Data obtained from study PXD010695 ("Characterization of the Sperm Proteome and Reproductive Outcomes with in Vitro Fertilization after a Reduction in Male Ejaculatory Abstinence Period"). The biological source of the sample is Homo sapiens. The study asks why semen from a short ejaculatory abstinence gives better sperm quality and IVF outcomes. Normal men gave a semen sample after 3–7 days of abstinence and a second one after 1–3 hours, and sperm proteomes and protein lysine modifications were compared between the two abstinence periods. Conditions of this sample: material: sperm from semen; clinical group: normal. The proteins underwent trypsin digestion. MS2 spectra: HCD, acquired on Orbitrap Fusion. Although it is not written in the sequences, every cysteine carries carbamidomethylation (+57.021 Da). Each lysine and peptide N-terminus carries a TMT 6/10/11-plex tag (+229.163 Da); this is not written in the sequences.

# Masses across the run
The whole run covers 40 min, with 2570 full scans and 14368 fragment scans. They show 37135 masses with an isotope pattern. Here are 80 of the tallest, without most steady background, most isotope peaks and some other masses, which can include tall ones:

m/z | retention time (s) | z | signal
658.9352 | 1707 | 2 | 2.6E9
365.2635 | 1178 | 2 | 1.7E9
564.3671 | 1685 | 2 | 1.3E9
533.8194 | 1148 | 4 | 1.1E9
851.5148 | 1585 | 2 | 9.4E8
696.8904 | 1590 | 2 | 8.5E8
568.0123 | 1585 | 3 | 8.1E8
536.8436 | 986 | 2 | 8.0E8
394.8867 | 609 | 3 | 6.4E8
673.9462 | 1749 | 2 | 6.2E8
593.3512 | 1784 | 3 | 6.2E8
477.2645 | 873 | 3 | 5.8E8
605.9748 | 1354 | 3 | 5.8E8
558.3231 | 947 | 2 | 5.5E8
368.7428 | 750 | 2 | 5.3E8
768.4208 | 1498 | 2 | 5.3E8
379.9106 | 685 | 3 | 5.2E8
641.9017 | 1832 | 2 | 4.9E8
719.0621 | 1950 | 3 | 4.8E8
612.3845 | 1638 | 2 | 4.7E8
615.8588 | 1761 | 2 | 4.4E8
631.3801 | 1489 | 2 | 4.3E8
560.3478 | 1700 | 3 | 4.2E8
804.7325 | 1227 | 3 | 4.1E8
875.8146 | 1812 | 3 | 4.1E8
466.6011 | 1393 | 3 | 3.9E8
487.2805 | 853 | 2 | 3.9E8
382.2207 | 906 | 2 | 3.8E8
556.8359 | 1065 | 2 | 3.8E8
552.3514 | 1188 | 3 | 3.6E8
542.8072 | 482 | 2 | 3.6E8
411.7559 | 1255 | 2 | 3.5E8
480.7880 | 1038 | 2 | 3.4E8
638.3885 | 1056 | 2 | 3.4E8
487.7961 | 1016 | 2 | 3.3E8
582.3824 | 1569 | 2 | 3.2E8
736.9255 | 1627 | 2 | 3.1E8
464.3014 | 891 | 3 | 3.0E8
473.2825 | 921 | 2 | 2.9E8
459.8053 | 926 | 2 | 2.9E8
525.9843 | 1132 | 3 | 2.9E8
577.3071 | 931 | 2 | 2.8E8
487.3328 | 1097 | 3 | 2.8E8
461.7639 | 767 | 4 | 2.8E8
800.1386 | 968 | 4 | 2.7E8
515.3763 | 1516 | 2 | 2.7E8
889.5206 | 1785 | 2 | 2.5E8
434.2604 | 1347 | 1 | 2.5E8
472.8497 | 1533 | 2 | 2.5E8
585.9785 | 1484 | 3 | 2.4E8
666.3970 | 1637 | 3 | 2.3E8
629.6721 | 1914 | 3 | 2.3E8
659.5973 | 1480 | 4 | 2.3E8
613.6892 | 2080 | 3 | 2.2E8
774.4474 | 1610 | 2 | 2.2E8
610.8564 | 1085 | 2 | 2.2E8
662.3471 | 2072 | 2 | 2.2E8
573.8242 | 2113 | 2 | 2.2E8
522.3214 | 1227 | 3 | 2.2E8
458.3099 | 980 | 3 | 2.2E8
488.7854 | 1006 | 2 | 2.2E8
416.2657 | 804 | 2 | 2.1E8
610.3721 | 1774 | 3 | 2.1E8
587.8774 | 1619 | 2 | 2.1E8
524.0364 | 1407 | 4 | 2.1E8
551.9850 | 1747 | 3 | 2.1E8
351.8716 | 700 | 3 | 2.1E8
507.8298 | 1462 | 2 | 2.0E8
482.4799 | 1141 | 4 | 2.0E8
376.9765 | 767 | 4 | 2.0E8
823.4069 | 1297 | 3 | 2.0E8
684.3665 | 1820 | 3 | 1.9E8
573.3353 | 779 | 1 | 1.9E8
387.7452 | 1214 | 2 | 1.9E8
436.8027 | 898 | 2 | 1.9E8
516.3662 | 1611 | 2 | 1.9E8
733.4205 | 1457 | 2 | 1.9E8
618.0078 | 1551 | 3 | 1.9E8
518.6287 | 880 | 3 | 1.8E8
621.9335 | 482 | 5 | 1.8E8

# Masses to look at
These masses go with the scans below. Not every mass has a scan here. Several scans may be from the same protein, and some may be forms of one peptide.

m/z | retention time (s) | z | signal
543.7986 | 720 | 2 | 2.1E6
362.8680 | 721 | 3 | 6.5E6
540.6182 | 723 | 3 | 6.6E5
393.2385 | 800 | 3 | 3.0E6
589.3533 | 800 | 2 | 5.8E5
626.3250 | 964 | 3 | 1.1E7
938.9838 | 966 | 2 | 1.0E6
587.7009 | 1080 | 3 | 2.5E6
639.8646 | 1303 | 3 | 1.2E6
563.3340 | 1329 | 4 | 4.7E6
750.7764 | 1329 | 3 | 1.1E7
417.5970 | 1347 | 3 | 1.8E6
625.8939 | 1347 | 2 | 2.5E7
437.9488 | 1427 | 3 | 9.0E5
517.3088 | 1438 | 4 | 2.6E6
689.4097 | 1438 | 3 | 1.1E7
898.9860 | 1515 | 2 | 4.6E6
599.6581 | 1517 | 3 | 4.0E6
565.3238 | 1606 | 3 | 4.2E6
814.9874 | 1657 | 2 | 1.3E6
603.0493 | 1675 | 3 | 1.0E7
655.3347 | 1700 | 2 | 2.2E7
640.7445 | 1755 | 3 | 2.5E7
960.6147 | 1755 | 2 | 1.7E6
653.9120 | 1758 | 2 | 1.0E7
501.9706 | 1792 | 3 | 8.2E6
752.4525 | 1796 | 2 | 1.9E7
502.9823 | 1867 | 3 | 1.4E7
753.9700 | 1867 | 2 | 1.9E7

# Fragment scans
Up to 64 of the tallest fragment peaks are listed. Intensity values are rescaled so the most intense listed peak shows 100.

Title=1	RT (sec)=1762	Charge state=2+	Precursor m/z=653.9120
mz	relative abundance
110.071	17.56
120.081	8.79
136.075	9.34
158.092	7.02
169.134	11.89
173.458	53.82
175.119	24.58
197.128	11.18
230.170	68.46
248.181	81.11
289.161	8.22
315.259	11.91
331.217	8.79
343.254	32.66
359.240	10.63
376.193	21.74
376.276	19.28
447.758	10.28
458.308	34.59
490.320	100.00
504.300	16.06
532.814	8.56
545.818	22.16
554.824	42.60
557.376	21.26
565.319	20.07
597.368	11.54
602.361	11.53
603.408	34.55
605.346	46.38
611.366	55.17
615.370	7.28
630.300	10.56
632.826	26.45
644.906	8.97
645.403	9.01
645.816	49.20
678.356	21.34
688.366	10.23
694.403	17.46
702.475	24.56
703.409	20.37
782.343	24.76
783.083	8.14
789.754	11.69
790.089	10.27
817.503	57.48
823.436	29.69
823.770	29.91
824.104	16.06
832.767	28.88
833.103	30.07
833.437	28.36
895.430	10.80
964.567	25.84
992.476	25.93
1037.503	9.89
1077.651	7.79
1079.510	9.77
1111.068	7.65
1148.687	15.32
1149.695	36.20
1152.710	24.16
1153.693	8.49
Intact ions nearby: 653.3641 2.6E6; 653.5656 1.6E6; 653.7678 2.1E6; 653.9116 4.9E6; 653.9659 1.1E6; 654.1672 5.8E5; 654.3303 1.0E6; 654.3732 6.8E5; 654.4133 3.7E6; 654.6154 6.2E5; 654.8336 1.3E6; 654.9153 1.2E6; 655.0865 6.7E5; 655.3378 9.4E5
Match: LFLVN(+0.98)NK
Certainty: 55%
Runners-up: LFLVNN(+0.98)K (confidence 45%)
Positional isomers that this scan does not fully resolve.
Peak annotations (best match): 376.276 is y1, 605.346 is y3, 964.567 is y6, 343.254 is b1, 490.320 is b2, 603.408 is b3, 702.475 is b4, 817.503 is b5, 315.259 is a1, 644.906 is precursor-H2O^2+, 645.403 is precursor-NH3^2+, 120.081 is imm. F, 230.170 is cleaved tag

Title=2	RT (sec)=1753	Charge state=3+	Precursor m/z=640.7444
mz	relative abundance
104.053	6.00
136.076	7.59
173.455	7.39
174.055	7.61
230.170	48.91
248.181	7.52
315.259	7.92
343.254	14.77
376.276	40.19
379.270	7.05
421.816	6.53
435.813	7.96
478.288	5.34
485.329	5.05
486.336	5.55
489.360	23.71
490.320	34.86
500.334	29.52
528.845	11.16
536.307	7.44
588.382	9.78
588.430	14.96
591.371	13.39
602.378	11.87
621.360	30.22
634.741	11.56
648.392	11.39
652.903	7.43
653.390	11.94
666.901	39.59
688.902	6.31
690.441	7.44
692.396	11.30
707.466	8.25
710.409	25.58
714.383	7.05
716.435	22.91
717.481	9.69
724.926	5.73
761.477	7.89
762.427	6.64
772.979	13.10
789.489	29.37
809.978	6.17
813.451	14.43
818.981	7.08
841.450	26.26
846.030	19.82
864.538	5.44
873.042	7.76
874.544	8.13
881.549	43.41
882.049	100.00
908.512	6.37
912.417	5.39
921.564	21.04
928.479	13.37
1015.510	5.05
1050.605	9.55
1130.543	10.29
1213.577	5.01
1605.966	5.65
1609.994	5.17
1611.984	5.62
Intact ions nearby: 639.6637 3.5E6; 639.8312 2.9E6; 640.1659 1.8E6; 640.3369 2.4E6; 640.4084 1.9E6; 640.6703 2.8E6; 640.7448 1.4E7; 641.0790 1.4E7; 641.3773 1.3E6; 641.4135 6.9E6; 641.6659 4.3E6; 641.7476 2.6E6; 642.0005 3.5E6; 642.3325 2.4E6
Match: IGKIEGFEVLK
Certainty: 99%
Peak annotations: 376.276 is y1, 489.360 is y2, 588.430 is y3, 864.538 is y5, 921.564 is y6, 1050.605 is y7, 789.489 is y10^2+, 343.254 is b1, 379.270 is b3^2+, 435.813 is b4^2+, 500.334 is b5^2+, 528.845 is b6^2+, 602.378 is b7^2+, 666.901 is b8^2+, 716.435 is b9^2+, 772.979 is b10^2+, 315.259 is a1, 634.741 is precursor-H2O^3+, 230.170 is cleaved tag

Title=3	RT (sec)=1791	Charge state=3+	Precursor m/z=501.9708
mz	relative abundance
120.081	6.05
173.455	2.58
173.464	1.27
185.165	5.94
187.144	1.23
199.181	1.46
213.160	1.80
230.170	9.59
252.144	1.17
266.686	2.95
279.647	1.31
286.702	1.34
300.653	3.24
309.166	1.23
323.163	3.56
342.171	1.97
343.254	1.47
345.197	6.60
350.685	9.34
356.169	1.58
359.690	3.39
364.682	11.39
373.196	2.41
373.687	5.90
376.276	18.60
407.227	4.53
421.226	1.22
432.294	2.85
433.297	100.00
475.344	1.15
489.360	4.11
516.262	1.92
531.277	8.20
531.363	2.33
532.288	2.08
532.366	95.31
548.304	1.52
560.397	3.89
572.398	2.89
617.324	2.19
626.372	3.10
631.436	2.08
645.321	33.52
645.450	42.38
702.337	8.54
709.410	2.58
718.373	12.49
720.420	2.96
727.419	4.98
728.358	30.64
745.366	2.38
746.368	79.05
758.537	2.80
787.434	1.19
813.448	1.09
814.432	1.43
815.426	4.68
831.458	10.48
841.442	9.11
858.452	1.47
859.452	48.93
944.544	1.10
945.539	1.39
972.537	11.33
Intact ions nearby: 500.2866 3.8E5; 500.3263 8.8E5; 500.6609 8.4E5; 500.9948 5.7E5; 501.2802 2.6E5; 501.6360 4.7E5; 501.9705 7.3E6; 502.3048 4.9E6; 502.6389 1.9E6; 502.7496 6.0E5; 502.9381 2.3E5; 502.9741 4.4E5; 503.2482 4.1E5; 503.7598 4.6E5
Match: DWNTLIVGK
Certainty: 99%
Peak annotations: 376.276 is y1, 433.297 is y2, 532.366 is y3, 266.686 is y3^2+, 645.450 is y4, 758.537 is y5, 345.197 is b1, 531.277 is b2, 645.321 is b3, 746.368 is b4, 859.452 is b5, 972.537 is b6, 728.358 is b4-H2O, 841.442 is b5-H2O, 617.324 is a3, 718.373 is a4, 831.458 is a5, 944.544 is a6, 185.165 is int IV-CO, 213.160 is int IV, 230.170 is cleaved tag

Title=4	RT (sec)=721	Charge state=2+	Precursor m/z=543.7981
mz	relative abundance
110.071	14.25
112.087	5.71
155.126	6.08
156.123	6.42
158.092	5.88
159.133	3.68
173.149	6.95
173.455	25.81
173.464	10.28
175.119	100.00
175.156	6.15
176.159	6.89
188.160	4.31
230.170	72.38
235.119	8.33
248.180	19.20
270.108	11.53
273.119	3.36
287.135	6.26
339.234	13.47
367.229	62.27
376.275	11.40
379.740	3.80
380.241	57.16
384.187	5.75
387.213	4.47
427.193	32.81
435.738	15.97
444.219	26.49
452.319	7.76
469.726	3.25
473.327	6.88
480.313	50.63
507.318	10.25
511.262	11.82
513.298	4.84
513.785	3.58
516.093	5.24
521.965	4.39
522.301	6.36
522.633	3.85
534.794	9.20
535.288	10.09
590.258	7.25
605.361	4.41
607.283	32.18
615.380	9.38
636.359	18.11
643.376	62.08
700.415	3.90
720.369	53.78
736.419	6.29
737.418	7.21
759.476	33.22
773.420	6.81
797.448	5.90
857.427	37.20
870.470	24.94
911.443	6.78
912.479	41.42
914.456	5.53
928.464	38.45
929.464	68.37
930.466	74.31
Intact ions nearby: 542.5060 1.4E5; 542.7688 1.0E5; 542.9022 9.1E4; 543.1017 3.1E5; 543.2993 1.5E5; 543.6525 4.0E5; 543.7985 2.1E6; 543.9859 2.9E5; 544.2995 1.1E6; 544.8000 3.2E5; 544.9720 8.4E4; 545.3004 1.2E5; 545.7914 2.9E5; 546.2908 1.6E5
Match: HIYPGDR
Certainty: 95%
Peak annotations: 175.119 is y1, 444.219 is y4, 607.283 is y5, 720.369 is y6, 367.229 is b1, 480.313 is b2, 643.376 is b3, 797.448 is b5, 912.479 is b6, 158.092 is y1-NH3, 273.119 is y2-NH3, 427.193 is y4-NH3, 590.258 is y5-NH3, 339.234 is a1, 452.319 is a2, 615.380 is a3, 534.794 is precursor-H2O^2+, 535.288 is precursor-NH3^2+, 270.108 is int PGD, 110.071 is imm. H, 112.087 is imm. R-NH3, 230.170 is cleaved tag
Likely co-fragmented peptide: KGDPHEMK (3+, m/z 543.65): 376.275 is y1, 507.318 is y2, 636.359 is y3, 759.476 is b3, 773.420 is y4, 870.470 is y5

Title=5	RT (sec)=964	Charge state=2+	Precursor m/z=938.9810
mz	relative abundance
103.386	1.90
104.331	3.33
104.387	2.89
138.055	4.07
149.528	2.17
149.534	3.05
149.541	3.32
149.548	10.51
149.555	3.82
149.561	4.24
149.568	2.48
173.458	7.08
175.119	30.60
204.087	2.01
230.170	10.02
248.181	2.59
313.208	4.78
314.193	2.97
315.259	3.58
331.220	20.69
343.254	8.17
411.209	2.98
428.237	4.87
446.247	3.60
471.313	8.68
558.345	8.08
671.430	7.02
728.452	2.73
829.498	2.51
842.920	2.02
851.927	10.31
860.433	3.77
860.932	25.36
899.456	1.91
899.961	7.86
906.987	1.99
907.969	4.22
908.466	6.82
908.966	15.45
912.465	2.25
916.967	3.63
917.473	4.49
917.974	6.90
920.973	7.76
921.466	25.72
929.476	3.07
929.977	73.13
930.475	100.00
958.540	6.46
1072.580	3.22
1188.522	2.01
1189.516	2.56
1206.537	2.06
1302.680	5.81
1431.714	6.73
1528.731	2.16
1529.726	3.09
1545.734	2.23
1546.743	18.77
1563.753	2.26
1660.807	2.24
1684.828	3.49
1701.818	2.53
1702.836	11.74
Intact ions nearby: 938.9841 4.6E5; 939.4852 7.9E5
Match: LQSIGTENTEEN(+0.98)RR
Certainty: 99%
Peak annotations: 175.119 is y1, 331.220 is y2, 446.247 is y3, 1206.537 is y10, 343.254 is b1, 471.313 is b2, 558.345 is b3, 671.430 is b4, 728.452 is b5, 829.498 is b6, 958.540 is b7, 1072.580 is b8, 1302.680 is b10, 1431.714 is b11, 1546.743 is b12, 1702.836 is b13, 851.927 is b13^2+, 313.208 is y2-H2O, 314.193 is y2-NH3, 428.237 is y3-H2O, 1188.522 is y10-H2O, 1189.516 is y10-NH3, 1528.731 is b12-H2O, 1529.726 is b12-NH3, 1684.828 is b13-H2O, 842.920 is b13-H2O^2+, 315.259 is a1, 929.977 is precursor-H2O^2+, 930.475 is precursor-NH3^2+, 230.170 is cleaved tag

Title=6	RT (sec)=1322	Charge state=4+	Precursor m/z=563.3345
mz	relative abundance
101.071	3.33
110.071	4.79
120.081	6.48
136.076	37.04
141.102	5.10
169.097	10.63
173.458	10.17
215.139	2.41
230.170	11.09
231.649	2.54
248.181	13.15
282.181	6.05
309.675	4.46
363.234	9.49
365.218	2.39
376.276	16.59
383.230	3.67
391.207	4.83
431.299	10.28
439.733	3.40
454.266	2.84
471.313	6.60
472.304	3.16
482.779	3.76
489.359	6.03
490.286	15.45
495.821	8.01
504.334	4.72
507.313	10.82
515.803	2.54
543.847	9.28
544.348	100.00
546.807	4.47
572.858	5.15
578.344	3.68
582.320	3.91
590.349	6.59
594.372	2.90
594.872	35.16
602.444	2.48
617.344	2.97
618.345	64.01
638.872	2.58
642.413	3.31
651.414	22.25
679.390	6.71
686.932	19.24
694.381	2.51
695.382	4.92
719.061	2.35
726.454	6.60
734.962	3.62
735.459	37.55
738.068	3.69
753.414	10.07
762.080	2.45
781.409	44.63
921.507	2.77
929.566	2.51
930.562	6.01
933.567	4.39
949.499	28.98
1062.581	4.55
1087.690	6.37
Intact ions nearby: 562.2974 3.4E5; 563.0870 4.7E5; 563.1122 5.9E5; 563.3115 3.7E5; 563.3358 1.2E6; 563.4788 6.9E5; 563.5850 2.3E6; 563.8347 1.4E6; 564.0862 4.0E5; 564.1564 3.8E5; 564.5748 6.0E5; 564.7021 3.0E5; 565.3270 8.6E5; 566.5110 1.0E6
Match: PYQYPALTPEQKK
Certainty: 98%
Peak annotations: 376.276 is y1, 431.299 is y3^2+, 495.821 is y4^2+, 1087.690 is y5, 544.348 is y5^2+, 363.234 is y5^3+, 594.872 is y6^2+, 651.414 is y7^2+, 686.932 is y8^2+, 735.459 is y9^2+, 490.286 is b2, 618.345 is b3, 781.409 is b4, 949.499 is b6, 1062.581 is b7, 642.413 is y7-H2O^2+, 726.454 is y9-H2O^2+, 590.349 is a3, 753.414 is a4, 921.507 is a6, 141.102 is int PA-CO, 169.097 is int PA, 215.139 is int LT, 282.181 is int PAL, 383.230 is int PALT, 101.071 is imm. Q, 136.076 is imm. Y, 230.170 is cleaved tag

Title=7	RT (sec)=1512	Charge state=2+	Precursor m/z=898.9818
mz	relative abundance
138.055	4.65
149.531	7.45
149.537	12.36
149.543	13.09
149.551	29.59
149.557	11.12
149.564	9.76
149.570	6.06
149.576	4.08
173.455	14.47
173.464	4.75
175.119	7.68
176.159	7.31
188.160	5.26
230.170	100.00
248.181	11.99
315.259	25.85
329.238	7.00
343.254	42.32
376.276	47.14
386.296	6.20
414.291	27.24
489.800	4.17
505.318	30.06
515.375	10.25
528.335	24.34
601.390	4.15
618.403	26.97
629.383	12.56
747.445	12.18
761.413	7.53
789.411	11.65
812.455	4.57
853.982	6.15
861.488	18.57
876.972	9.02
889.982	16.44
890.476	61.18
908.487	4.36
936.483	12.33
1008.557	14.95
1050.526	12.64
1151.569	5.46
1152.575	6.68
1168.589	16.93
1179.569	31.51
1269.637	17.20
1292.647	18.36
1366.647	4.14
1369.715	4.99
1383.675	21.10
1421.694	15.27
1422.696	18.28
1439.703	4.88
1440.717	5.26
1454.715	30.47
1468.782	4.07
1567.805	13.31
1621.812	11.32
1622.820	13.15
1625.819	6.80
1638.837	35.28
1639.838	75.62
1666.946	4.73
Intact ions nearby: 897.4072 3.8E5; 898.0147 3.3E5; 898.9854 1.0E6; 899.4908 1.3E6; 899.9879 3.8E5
Match: LANTCFNEIEK
Certainty: 99%
Peak annotations: 376.276 is y1, 505.318 is y2, 618.403 is y3, 747.445 is y4, 861.488 is y5, 1008.557 is y6, 1168.589 is y7, 1269.637 is y8, 1383.675 is y9, 1454.715 is y10, 343.254 is b1, 414.291 is b2, 528.335 is b3, 629.383 is b4, 789.411 is b5, 936.483 is b6, 1050.526 is b7, 1179.569 is b8, 1292.647 is b9, 1421.694 is b10, 1151.569 is y7-NH3, 1366.647 is y9-NH3, 315.259 is a1, 386.296 is a2, 601.390 is a4, 761.413 is a5, 908.487 is a6, 889.982 is precursor-H2O^2+, 890.476 is precursor-NH3^2+, 230.170 is cleaved tag, 1152.575 is y7-NH3 M+1, 1422.696 is b10 M+1

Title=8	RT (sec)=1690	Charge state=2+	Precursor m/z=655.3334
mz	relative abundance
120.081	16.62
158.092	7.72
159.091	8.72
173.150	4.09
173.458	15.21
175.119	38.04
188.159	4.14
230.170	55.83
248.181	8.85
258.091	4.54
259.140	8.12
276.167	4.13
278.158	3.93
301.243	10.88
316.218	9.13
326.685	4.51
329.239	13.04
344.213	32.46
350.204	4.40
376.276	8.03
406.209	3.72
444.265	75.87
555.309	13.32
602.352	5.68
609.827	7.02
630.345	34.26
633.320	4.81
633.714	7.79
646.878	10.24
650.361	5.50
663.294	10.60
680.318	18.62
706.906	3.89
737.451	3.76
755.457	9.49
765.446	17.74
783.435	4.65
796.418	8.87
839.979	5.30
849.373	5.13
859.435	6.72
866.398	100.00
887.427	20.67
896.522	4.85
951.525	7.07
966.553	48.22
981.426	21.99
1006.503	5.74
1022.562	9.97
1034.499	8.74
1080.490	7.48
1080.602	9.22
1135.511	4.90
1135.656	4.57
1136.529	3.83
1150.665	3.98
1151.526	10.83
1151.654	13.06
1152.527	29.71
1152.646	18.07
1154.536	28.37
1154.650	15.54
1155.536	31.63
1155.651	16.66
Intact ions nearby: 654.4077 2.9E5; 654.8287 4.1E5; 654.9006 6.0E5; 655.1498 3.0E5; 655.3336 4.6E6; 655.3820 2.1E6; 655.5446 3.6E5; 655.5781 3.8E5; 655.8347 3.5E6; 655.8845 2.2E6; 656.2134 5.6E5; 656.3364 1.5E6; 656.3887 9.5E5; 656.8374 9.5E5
Match: VDWPCFTR
Certainty: 99%
Peak annotations: 175.119 is y1, 276.167 is y2, 680.318 is y5, 866.398 is y6, 981.426 is y7, 329.239 is b1, 444.265 is b2, 630.345 is b3, 887.427 is b5, 1034.499 is b6, 158.092 is y1-NH3, 259.140 is y2-NH3, 406.209 is y3-NH3, 663.294 is y5-NH3, 849.373 is y6-NH3, 301.243 is a1, 602.352 is a3, 859.435 is a5, 1006.503 is a6, 258.091 is int PC, 120.081 is imm. F, 159.091 is imm. W, 230.170 is cleaved tag
Likely co-fragmented peptide: NPNPLWALR (2+, m/z 655.38): 555.309 is b3, 755.457 is y6, 765.446 is b5, 951.525 is b6, 966.553 is y8, 1022.562 is b7

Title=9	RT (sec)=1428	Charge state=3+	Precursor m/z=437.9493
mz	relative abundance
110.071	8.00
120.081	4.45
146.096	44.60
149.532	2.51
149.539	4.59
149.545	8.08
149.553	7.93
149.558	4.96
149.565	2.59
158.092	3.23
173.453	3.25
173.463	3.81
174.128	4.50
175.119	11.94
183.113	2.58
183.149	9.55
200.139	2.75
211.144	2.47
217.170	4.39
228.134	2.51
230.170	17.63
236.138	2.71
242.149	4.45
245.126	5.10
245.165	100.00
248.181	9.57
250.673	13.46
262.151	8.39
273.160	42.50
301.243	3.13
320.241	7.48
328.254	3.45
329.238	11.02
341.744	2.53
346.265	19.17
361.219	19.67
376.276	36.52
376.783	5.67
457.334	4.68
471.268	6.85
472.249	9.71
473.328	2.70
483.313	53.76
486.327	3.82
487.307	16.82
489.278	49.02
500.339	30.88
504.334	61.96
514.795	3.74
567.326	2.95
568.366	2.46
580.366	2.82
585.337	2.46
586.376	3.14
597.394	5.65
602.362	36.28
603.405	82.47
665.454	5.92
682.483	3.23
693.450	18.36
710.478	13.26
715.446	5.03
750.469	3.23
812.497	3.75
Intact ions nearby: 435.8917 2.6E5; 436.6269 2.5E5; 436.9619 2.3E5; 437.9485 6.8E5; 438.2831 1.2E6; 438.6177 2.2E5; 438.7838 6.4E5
Match: none found

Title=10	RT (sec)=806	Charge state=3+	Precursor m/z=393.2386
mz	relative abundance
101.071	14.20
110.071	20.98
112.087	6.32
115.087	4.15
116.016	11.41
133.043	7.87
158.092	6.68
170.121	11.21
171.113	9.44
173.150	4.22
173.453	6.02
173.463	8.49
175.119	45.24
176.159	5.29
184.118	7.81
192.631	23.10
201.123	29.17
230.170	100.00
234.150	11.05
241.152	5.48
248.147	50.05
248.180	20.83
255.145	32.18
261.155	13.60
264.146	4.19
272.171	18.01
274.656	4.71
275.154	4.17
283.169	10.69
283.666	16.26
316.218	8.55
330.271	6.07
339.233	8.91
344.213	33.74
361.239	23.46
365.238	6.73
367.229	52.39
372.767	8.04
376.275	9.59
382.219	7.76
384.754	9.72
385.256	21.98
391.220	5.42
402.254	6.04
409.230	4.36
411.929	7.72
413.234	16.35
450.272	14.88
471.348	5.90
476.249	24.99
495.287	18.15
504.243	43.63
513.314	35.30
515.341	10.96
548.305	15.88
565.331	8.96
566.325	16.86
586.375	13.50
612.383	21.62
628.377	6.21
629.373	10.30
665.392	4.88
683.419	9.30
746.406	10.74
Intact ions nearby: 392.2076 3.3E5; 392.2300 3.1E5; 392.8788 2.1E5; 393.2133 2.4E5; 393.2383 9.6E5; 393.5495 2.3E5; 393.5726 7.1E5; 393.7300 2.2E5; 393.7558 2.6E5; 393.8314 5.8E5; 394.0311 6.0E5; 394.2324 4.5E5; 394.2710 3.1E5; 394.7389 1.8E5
Match: HQAVQLPR
Certainty: 99%
Peak annotations: 175.119 is y1, 272.171 is y2, 385.256 is y3, 513.314 is y4, 612.383 is y5, 683.419 is y6, 367.229 is b1, 184.118 is b1^2+, 495.287 is b2, 248.147 is b2^2+, 566.325 is b3, 283.666 is b3^2+, 665.392 is b4, 158.092 is y1-NH3, 255.145 is y2-NH3, 275.154 is b3-NH3^2+, 339.233 is a1, 171.113 is int AV, 101.071 is imm. Q, 110.071 is imm. H, 112.087 is imm. R-NH3, 230.170 is cleaved tag

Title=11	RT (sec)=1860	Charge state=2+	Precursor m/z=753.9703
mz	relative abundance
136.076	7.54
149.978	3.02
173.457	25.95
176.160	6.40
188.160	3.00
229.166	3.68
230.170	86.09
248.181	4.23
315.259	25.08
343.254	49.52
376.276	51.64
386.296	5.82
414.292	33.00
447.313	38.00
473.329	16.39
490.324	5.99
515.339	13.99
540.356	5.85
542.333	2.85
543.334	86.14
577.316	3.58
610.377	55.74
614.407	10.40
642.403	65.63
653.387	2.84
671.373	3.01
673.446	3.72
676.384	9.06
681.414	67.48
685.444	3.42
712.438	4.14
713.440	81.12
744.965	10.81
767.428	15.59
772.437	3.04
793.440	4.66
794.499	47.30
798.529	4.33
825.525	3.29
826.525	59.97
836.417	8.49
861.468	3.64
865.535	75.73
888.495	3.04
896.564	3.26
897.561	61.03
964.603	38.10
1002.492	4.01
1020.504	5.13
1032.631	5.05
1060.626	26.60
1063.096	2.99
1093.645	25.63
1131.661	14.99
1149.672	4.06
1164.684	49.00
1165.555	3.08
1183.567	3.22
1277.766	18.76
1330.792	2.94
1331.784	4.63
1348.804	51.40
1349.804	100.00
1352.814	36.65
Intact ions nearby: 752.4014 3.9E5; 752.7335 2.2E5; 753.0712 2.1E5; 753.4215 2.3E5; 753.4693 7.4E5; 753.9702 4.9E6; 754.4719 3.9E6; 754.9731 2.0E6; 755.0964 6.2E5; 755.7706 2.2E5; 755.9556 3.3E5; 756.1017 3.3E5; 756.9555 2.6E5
Match: LAEVALAYAK
Certainty: 99%
Peak annotations: 376.276 is y1, 447.313 is y2, 610.377 is y3, 681.414 is y4, 794.499 is y5, 865.535 is y6, 964.603 is y7, 1093.645 is y8, 1164.684 is y9, 343.254 is b1, 414.292 is b2, 543.334 is b3, 642.403 is b4, 713.440 is b5, 826.525 is b6, 897.561 is b7, 1060.626 is b8, 1131.661 is b9, 315.259 is a1, 386.296 is a2, 515.339 is a3, 614.407 is a4, 685.444 is a5, 798.529 is a6, 1032.631 is a8, 744.965 is precursor-H2O^2+, 136.076 is imm. Y, 230.170 is cleaved tag

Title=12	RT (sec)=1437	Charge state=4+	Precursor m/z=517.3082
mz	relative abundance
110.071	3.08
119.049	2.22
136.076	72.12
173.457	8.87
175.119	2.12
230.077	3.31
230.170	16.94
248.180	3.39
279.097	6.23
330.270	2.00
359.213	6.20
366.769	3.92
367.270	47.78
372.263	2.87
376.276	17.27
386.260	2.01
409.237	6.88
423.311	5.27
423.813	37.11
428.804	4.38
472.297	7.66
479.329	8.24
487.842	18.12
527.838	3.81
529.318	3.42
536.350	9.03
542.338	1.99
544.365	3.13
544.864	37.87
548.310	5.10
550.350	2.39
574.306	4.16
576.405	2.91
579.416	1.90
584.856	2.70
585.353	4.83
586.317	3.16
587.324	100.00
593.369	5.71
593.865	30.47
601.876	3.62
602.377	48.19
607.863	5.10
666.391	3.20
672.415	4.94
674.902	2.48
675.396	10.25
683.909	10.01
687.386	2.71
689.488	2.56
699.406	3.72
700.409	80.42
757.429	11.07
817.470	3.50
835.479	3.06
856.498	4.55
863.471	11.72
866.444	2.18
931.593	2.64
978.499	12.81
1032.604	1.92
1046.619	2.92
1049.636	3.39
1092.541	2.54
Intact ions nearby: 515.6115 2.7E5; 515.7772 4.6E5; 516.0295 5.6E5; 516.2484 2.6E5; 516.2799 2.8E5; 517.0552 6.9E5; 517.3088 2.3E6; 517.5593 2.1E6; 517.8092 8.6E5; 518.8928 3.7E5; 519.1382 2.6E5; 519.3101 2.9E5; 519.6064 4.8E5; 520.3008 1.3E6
Match: ELDLYDNQIKK
Certainty: 99%
Peak annotations: 376.276 is y1, 367.270 is y2^2+, 423.813 is y3^2+, 487.842 is y4^2+, 544.864 is y5^2+, 602.377 is y6^2+, 683.909 is y7^2+, 359.213 is b1, 472.297 is b2, 587.324 is b3, 700.409 is b4, 863.471 is b5, 978.499 is b6, 1092.541 is b7, 479.329 is y4-NH3^2+, 536.350 is y5-NH3^2+, 593.369 is y6-H2O^2+, 593.865 is y6-NH3^2+, 674.902 is y7-H2O^2+, 675.396 is y7-NH3^2+, 672.415 is a4, 835.479 is a5, 230.077 is int DN, 279.097 is int YD, 136.076 is imm. Y, 230.170 is cleaved tag

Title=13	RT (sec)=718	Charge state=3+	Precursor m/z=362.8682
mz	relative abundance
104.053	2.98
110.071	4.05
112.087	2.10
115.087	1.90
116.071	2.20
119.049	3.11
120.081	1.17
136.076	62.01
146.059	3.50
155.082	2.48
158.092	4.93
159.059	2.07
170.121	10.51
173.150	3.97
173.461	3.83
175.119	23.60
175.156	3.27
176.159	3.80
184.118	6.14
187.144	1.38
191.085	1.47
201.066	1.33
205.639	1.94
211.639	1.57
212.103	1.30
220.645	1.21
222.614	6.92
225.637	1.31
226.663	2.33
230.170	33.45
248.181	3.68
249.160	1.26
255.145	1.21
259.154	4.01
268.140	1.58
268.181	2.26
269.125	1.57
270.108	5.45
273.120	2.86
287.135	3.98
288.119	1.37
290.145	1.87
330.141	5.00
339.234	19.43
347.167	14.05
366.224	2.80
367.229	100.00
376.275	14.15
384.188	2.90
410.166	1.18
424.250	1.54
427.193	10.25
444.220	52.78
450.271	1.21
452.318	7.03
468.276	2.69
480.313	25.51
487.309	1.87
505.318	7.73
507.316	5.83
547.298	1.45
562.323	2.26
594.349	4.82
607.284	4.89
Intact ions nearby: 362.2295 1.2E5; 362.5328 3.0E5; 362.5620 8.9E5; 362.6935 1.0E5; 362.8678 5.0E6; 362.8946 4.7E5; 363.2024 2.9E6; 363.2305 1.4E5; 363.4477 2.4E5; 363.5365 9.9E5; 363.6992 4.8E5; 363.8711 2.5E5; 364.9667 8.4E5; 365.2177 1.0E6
The same neutral mass as scan 4, at another charge and at about the same time. The peaks in common include scan 4's b1, b2, y1, y4 and y5.
Match: HIYPGDR
Certainty: 99%
Peak annotations: 175.119 is y1, 290.145 is y2, 347.167 is y3, 444.220 is y4, 222.614 is y4^2+, 607.284 is y5, 367.229 is b1, 184.118 is b1^2+, 480.313 is b2, 158.092 is y1-NH3, 273.120 is y2-NH3, 330.141 is y3-NH3, 427.193 is y4-NH3, 339.234 is a1, 452.318 is a2, 155.082 is int PG, 270.108 is int PGD, 110.071 is imm. H, 112.087 is imm. R-NH3, 136.076 is imm. Y, 230.170 is cleaved tag

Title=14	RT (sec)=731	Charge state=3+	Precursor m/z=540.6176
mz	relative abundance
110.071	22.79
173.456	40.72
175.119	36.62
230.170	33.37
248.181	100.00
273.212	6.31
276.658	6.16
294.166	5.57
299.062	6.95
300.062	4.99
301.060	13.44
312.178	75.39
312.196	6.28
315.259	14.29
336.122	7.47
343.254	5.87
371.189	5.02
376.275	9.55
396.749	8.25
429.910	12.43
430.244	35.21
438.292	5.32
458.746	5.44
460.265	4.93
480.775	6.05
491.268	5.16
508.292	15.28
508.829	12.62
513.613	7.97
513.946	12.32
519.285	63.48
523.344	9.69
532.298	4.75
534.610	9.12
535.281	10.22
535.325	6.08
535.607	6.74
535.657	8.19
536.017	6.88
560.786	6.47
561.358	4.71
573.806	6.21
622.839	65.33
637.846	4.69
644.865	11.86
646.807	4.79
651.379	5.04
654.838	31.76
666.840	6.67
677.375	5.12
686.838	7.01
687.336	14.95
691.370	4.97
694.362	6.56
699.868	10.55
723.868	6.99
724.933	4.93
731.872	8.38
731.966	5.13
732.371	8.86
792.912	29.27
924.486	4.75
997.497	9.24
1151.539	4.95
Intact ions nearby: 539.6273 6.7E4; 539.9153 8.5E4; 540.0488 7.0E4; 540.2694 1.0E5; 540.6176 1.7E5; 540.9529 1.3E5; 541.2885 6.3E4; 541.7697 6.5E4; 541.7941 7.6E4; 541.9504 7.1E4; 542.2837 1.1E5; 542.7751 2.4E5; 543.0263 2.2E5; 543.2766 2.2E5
Match: unassigned

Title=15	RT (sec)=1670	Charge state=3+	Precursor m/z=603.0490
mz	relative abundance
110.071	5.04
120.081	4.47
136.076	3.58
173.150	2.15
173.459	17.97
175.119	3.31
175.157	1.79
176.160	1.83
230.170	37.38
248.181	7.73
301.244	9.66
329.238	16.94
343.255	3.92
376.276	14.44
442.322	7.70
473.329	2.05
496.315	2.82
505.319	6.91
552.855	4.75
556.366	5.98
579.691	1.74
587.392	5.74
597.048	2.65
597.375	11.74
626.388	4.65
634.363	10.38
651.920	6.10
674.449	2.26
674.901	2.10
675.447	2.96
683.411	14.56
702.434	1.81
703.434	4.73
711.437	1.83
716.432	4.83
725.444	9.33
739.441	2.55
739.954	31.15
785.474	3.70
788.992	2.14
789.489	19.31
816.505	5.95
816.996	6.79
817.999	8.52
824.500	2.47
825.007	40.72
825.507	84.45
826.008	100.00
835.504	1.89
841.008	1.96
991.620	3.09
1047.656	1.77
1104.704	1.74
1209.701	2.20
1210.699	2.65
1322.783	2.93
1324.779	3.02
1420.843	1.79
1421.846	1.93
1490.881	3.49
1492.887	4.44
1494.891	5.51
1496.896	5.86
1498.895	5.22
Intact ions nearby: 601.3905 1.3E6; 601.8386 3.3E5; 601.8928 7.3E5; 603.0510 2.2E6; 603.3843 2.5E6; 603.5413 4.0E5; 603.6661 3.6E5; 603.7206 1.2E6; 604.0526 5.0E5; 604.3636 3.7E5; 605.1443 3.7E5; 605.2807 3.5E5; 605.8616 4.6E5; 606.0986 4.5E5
Match: VINFLKEEK
Certainty: 99%
Peak annotations: 376.276 is y1, 505.319 is y2, 634.363 is y3, 991.620 is y4, 496.315 is y4^2+, 1104.704 is y5, 552.855 is y5^2+, 626.388 is y6^2+, 683.411 is y7^2+, 739.954 is y8^2+, 329.238 is b1, 442.322 is b2, 556.366 is b3, 703.434 is b4, 587.392 is b6^2+, 651.920 is b7^2+, 716.432 is b8^2+, 674.901 is y7-NH3^2+, 301.244 is a1, 597.048 is precursor-H2O^3+, 597.375 is precursor-NH3^3+, 120.081 is imm. F, 230.170 is cleaved tag

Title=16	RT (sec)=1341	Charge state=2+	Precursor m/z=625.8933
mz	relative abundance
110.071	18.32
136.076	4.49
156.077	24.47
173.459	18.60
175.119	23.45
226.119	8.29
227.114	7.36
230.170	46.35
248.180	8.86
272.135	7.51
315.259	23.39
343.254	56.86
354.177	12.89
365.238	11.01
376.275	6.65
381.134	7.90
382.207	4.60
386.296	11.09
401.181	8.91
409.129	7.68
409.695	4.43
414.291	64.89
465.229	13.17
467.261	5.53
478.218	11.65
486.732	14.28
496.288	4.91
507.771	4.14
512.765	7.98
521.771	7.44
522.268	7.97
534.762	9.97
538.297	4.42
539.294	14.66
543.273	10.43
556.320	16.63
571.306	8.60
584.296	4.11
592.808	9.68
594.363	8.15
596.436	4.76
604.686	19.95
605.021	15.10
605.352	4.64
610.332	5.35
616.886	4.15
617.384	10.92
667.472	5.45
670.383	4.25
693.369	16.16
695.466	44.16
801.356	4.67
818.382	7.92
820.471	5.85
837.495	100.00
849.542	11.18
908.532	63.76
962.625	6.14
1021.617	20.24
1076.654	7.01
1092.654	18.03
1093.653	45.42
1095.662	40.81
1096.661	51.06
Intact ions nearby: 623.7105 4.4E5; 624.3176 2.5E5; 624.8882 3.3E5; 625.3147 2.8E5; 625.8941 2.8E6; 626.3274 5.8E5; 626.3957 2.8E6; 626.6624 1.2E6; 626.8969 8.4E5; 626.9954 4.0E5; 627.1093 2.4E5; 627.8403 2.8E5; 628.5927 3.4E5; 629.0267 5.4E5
Match: LAPIAPGINR
Certainty: 99%
Peak annotations: 175.119 is y1, 556.320 is y5, 837.495 is y8, 908.532 is y9, 343.254 is b1, 414.291 is b2, 695.466 is b5, 849.542 is b7, 962.625 is b8, 272.135 is y2-NH3, 539.294 is y5-NH3, 610.332 is y6-NH3, 820.471 is y8-NH3, 315.259 is a1, 386.296 is a2, 667.472 is a5, 616.886 is precursor-H2O^2+, 617.384 is precursor-NH3^2+, 226.119 is int APG, 382.207 is int PGIN, 230.170 is cleaved tag

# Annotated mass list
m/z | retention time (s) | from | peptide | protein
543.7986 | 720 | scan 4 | HIYPGDR | HDAC11
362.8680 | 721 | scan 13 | HIYPGDR | HDAC11
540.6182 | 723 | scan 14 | unknown | -
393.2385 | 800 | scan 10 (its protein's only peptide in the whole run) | HQAVQLPR | PTBP3 (rests on one peptide)
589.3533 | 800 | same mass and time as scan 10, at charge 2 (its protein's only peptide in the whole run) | HQAVQLPR | PTBP3 (rests on one peptide)
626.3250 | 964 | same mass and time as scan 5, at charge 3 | LQSIGTENTEEN(+0.98)RR | ALDOA
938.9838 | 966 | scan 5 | LQSIGTENTEEN(+0.98)RR | ALDOA
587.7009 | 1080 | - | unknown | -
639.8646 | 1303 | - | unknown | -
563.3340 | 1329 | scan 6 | PYQYPALTPEQKK | ALDOA
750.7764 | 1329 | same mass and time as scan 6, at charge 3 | PYQYPALTPEQKK | ALDOA
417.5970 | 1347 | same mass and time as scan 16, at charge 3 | LAPIAPGINR | SPMIP8
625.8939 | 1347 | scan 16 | LAPIAPGINR | SPMIP8
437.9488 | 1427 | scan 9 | unknown | -
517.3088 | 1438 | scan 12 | ELDLYDNQIKK | PPP1R7
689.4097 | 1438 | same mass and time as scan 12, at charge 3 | ELDLYDNQIKK | PPP1R7
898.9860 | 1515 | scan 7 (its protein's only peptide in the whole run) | LANTCFNEIEK | ARFGAP3 (rests on one peptide)
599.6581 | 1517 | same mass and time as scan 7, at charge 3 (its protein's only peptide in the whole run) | LANTCFNEIEK | ARFGAP3 (rests on one peptide)
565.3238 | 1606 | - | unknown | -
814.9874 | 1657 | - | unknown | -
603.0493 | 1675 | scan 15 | VINFLKEEK | HDAC11
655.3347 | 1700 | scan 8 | VDWPCFTR | SPMIP8
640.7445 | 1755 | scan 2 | IGKIEGFEVLK | PPP1R7
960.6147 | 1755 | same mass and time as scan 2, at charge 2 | IGKIEGFEVLK | PPP1R7
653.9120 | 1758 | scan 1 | LFLVN(+0.98)NK (site uncertain) | PPP1R7
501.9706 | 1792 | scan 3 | DWNTLIVGK | PRMT5
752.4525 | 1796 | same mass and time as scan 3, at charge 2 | DWNTLIVGK | PRMT5
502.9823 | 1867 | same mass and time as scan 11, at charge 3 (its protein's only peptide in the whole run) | LAEVALAYAK | ALAD (rests on one peptide)
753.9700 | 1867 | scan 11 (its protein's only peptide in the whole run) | LAEVALAYAK | ALAD (rests on one peptide)

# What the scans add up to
- Scans 1, 2 and 12: 3 peptides of Protein phosphatase 1 regulatory subunit 7 (PPP1R7, Q15435). These scans cover residues 88-98, 124-134 and 169-175 of its 360 residues.
- Scans 4, 13 and 15: 2 peptides of Histone deacetylase 11 (HDAC11, Q96DB2). These scans cover residues 45-53 and 207-213 of its 347 residues.
- Scans 5 and 6: 2 peptides of Fructose-bisphosphate aldolase A (ALDOA, P04075). These scans cover residues 2-14 and 44-57 of its 364 residues.
- Scans 8 and 16: 2 peptides of Sperm microtubule inner protein 8 (SPMIP8, Q6URK8). These scans cover residues 113-130 of its 216 residues.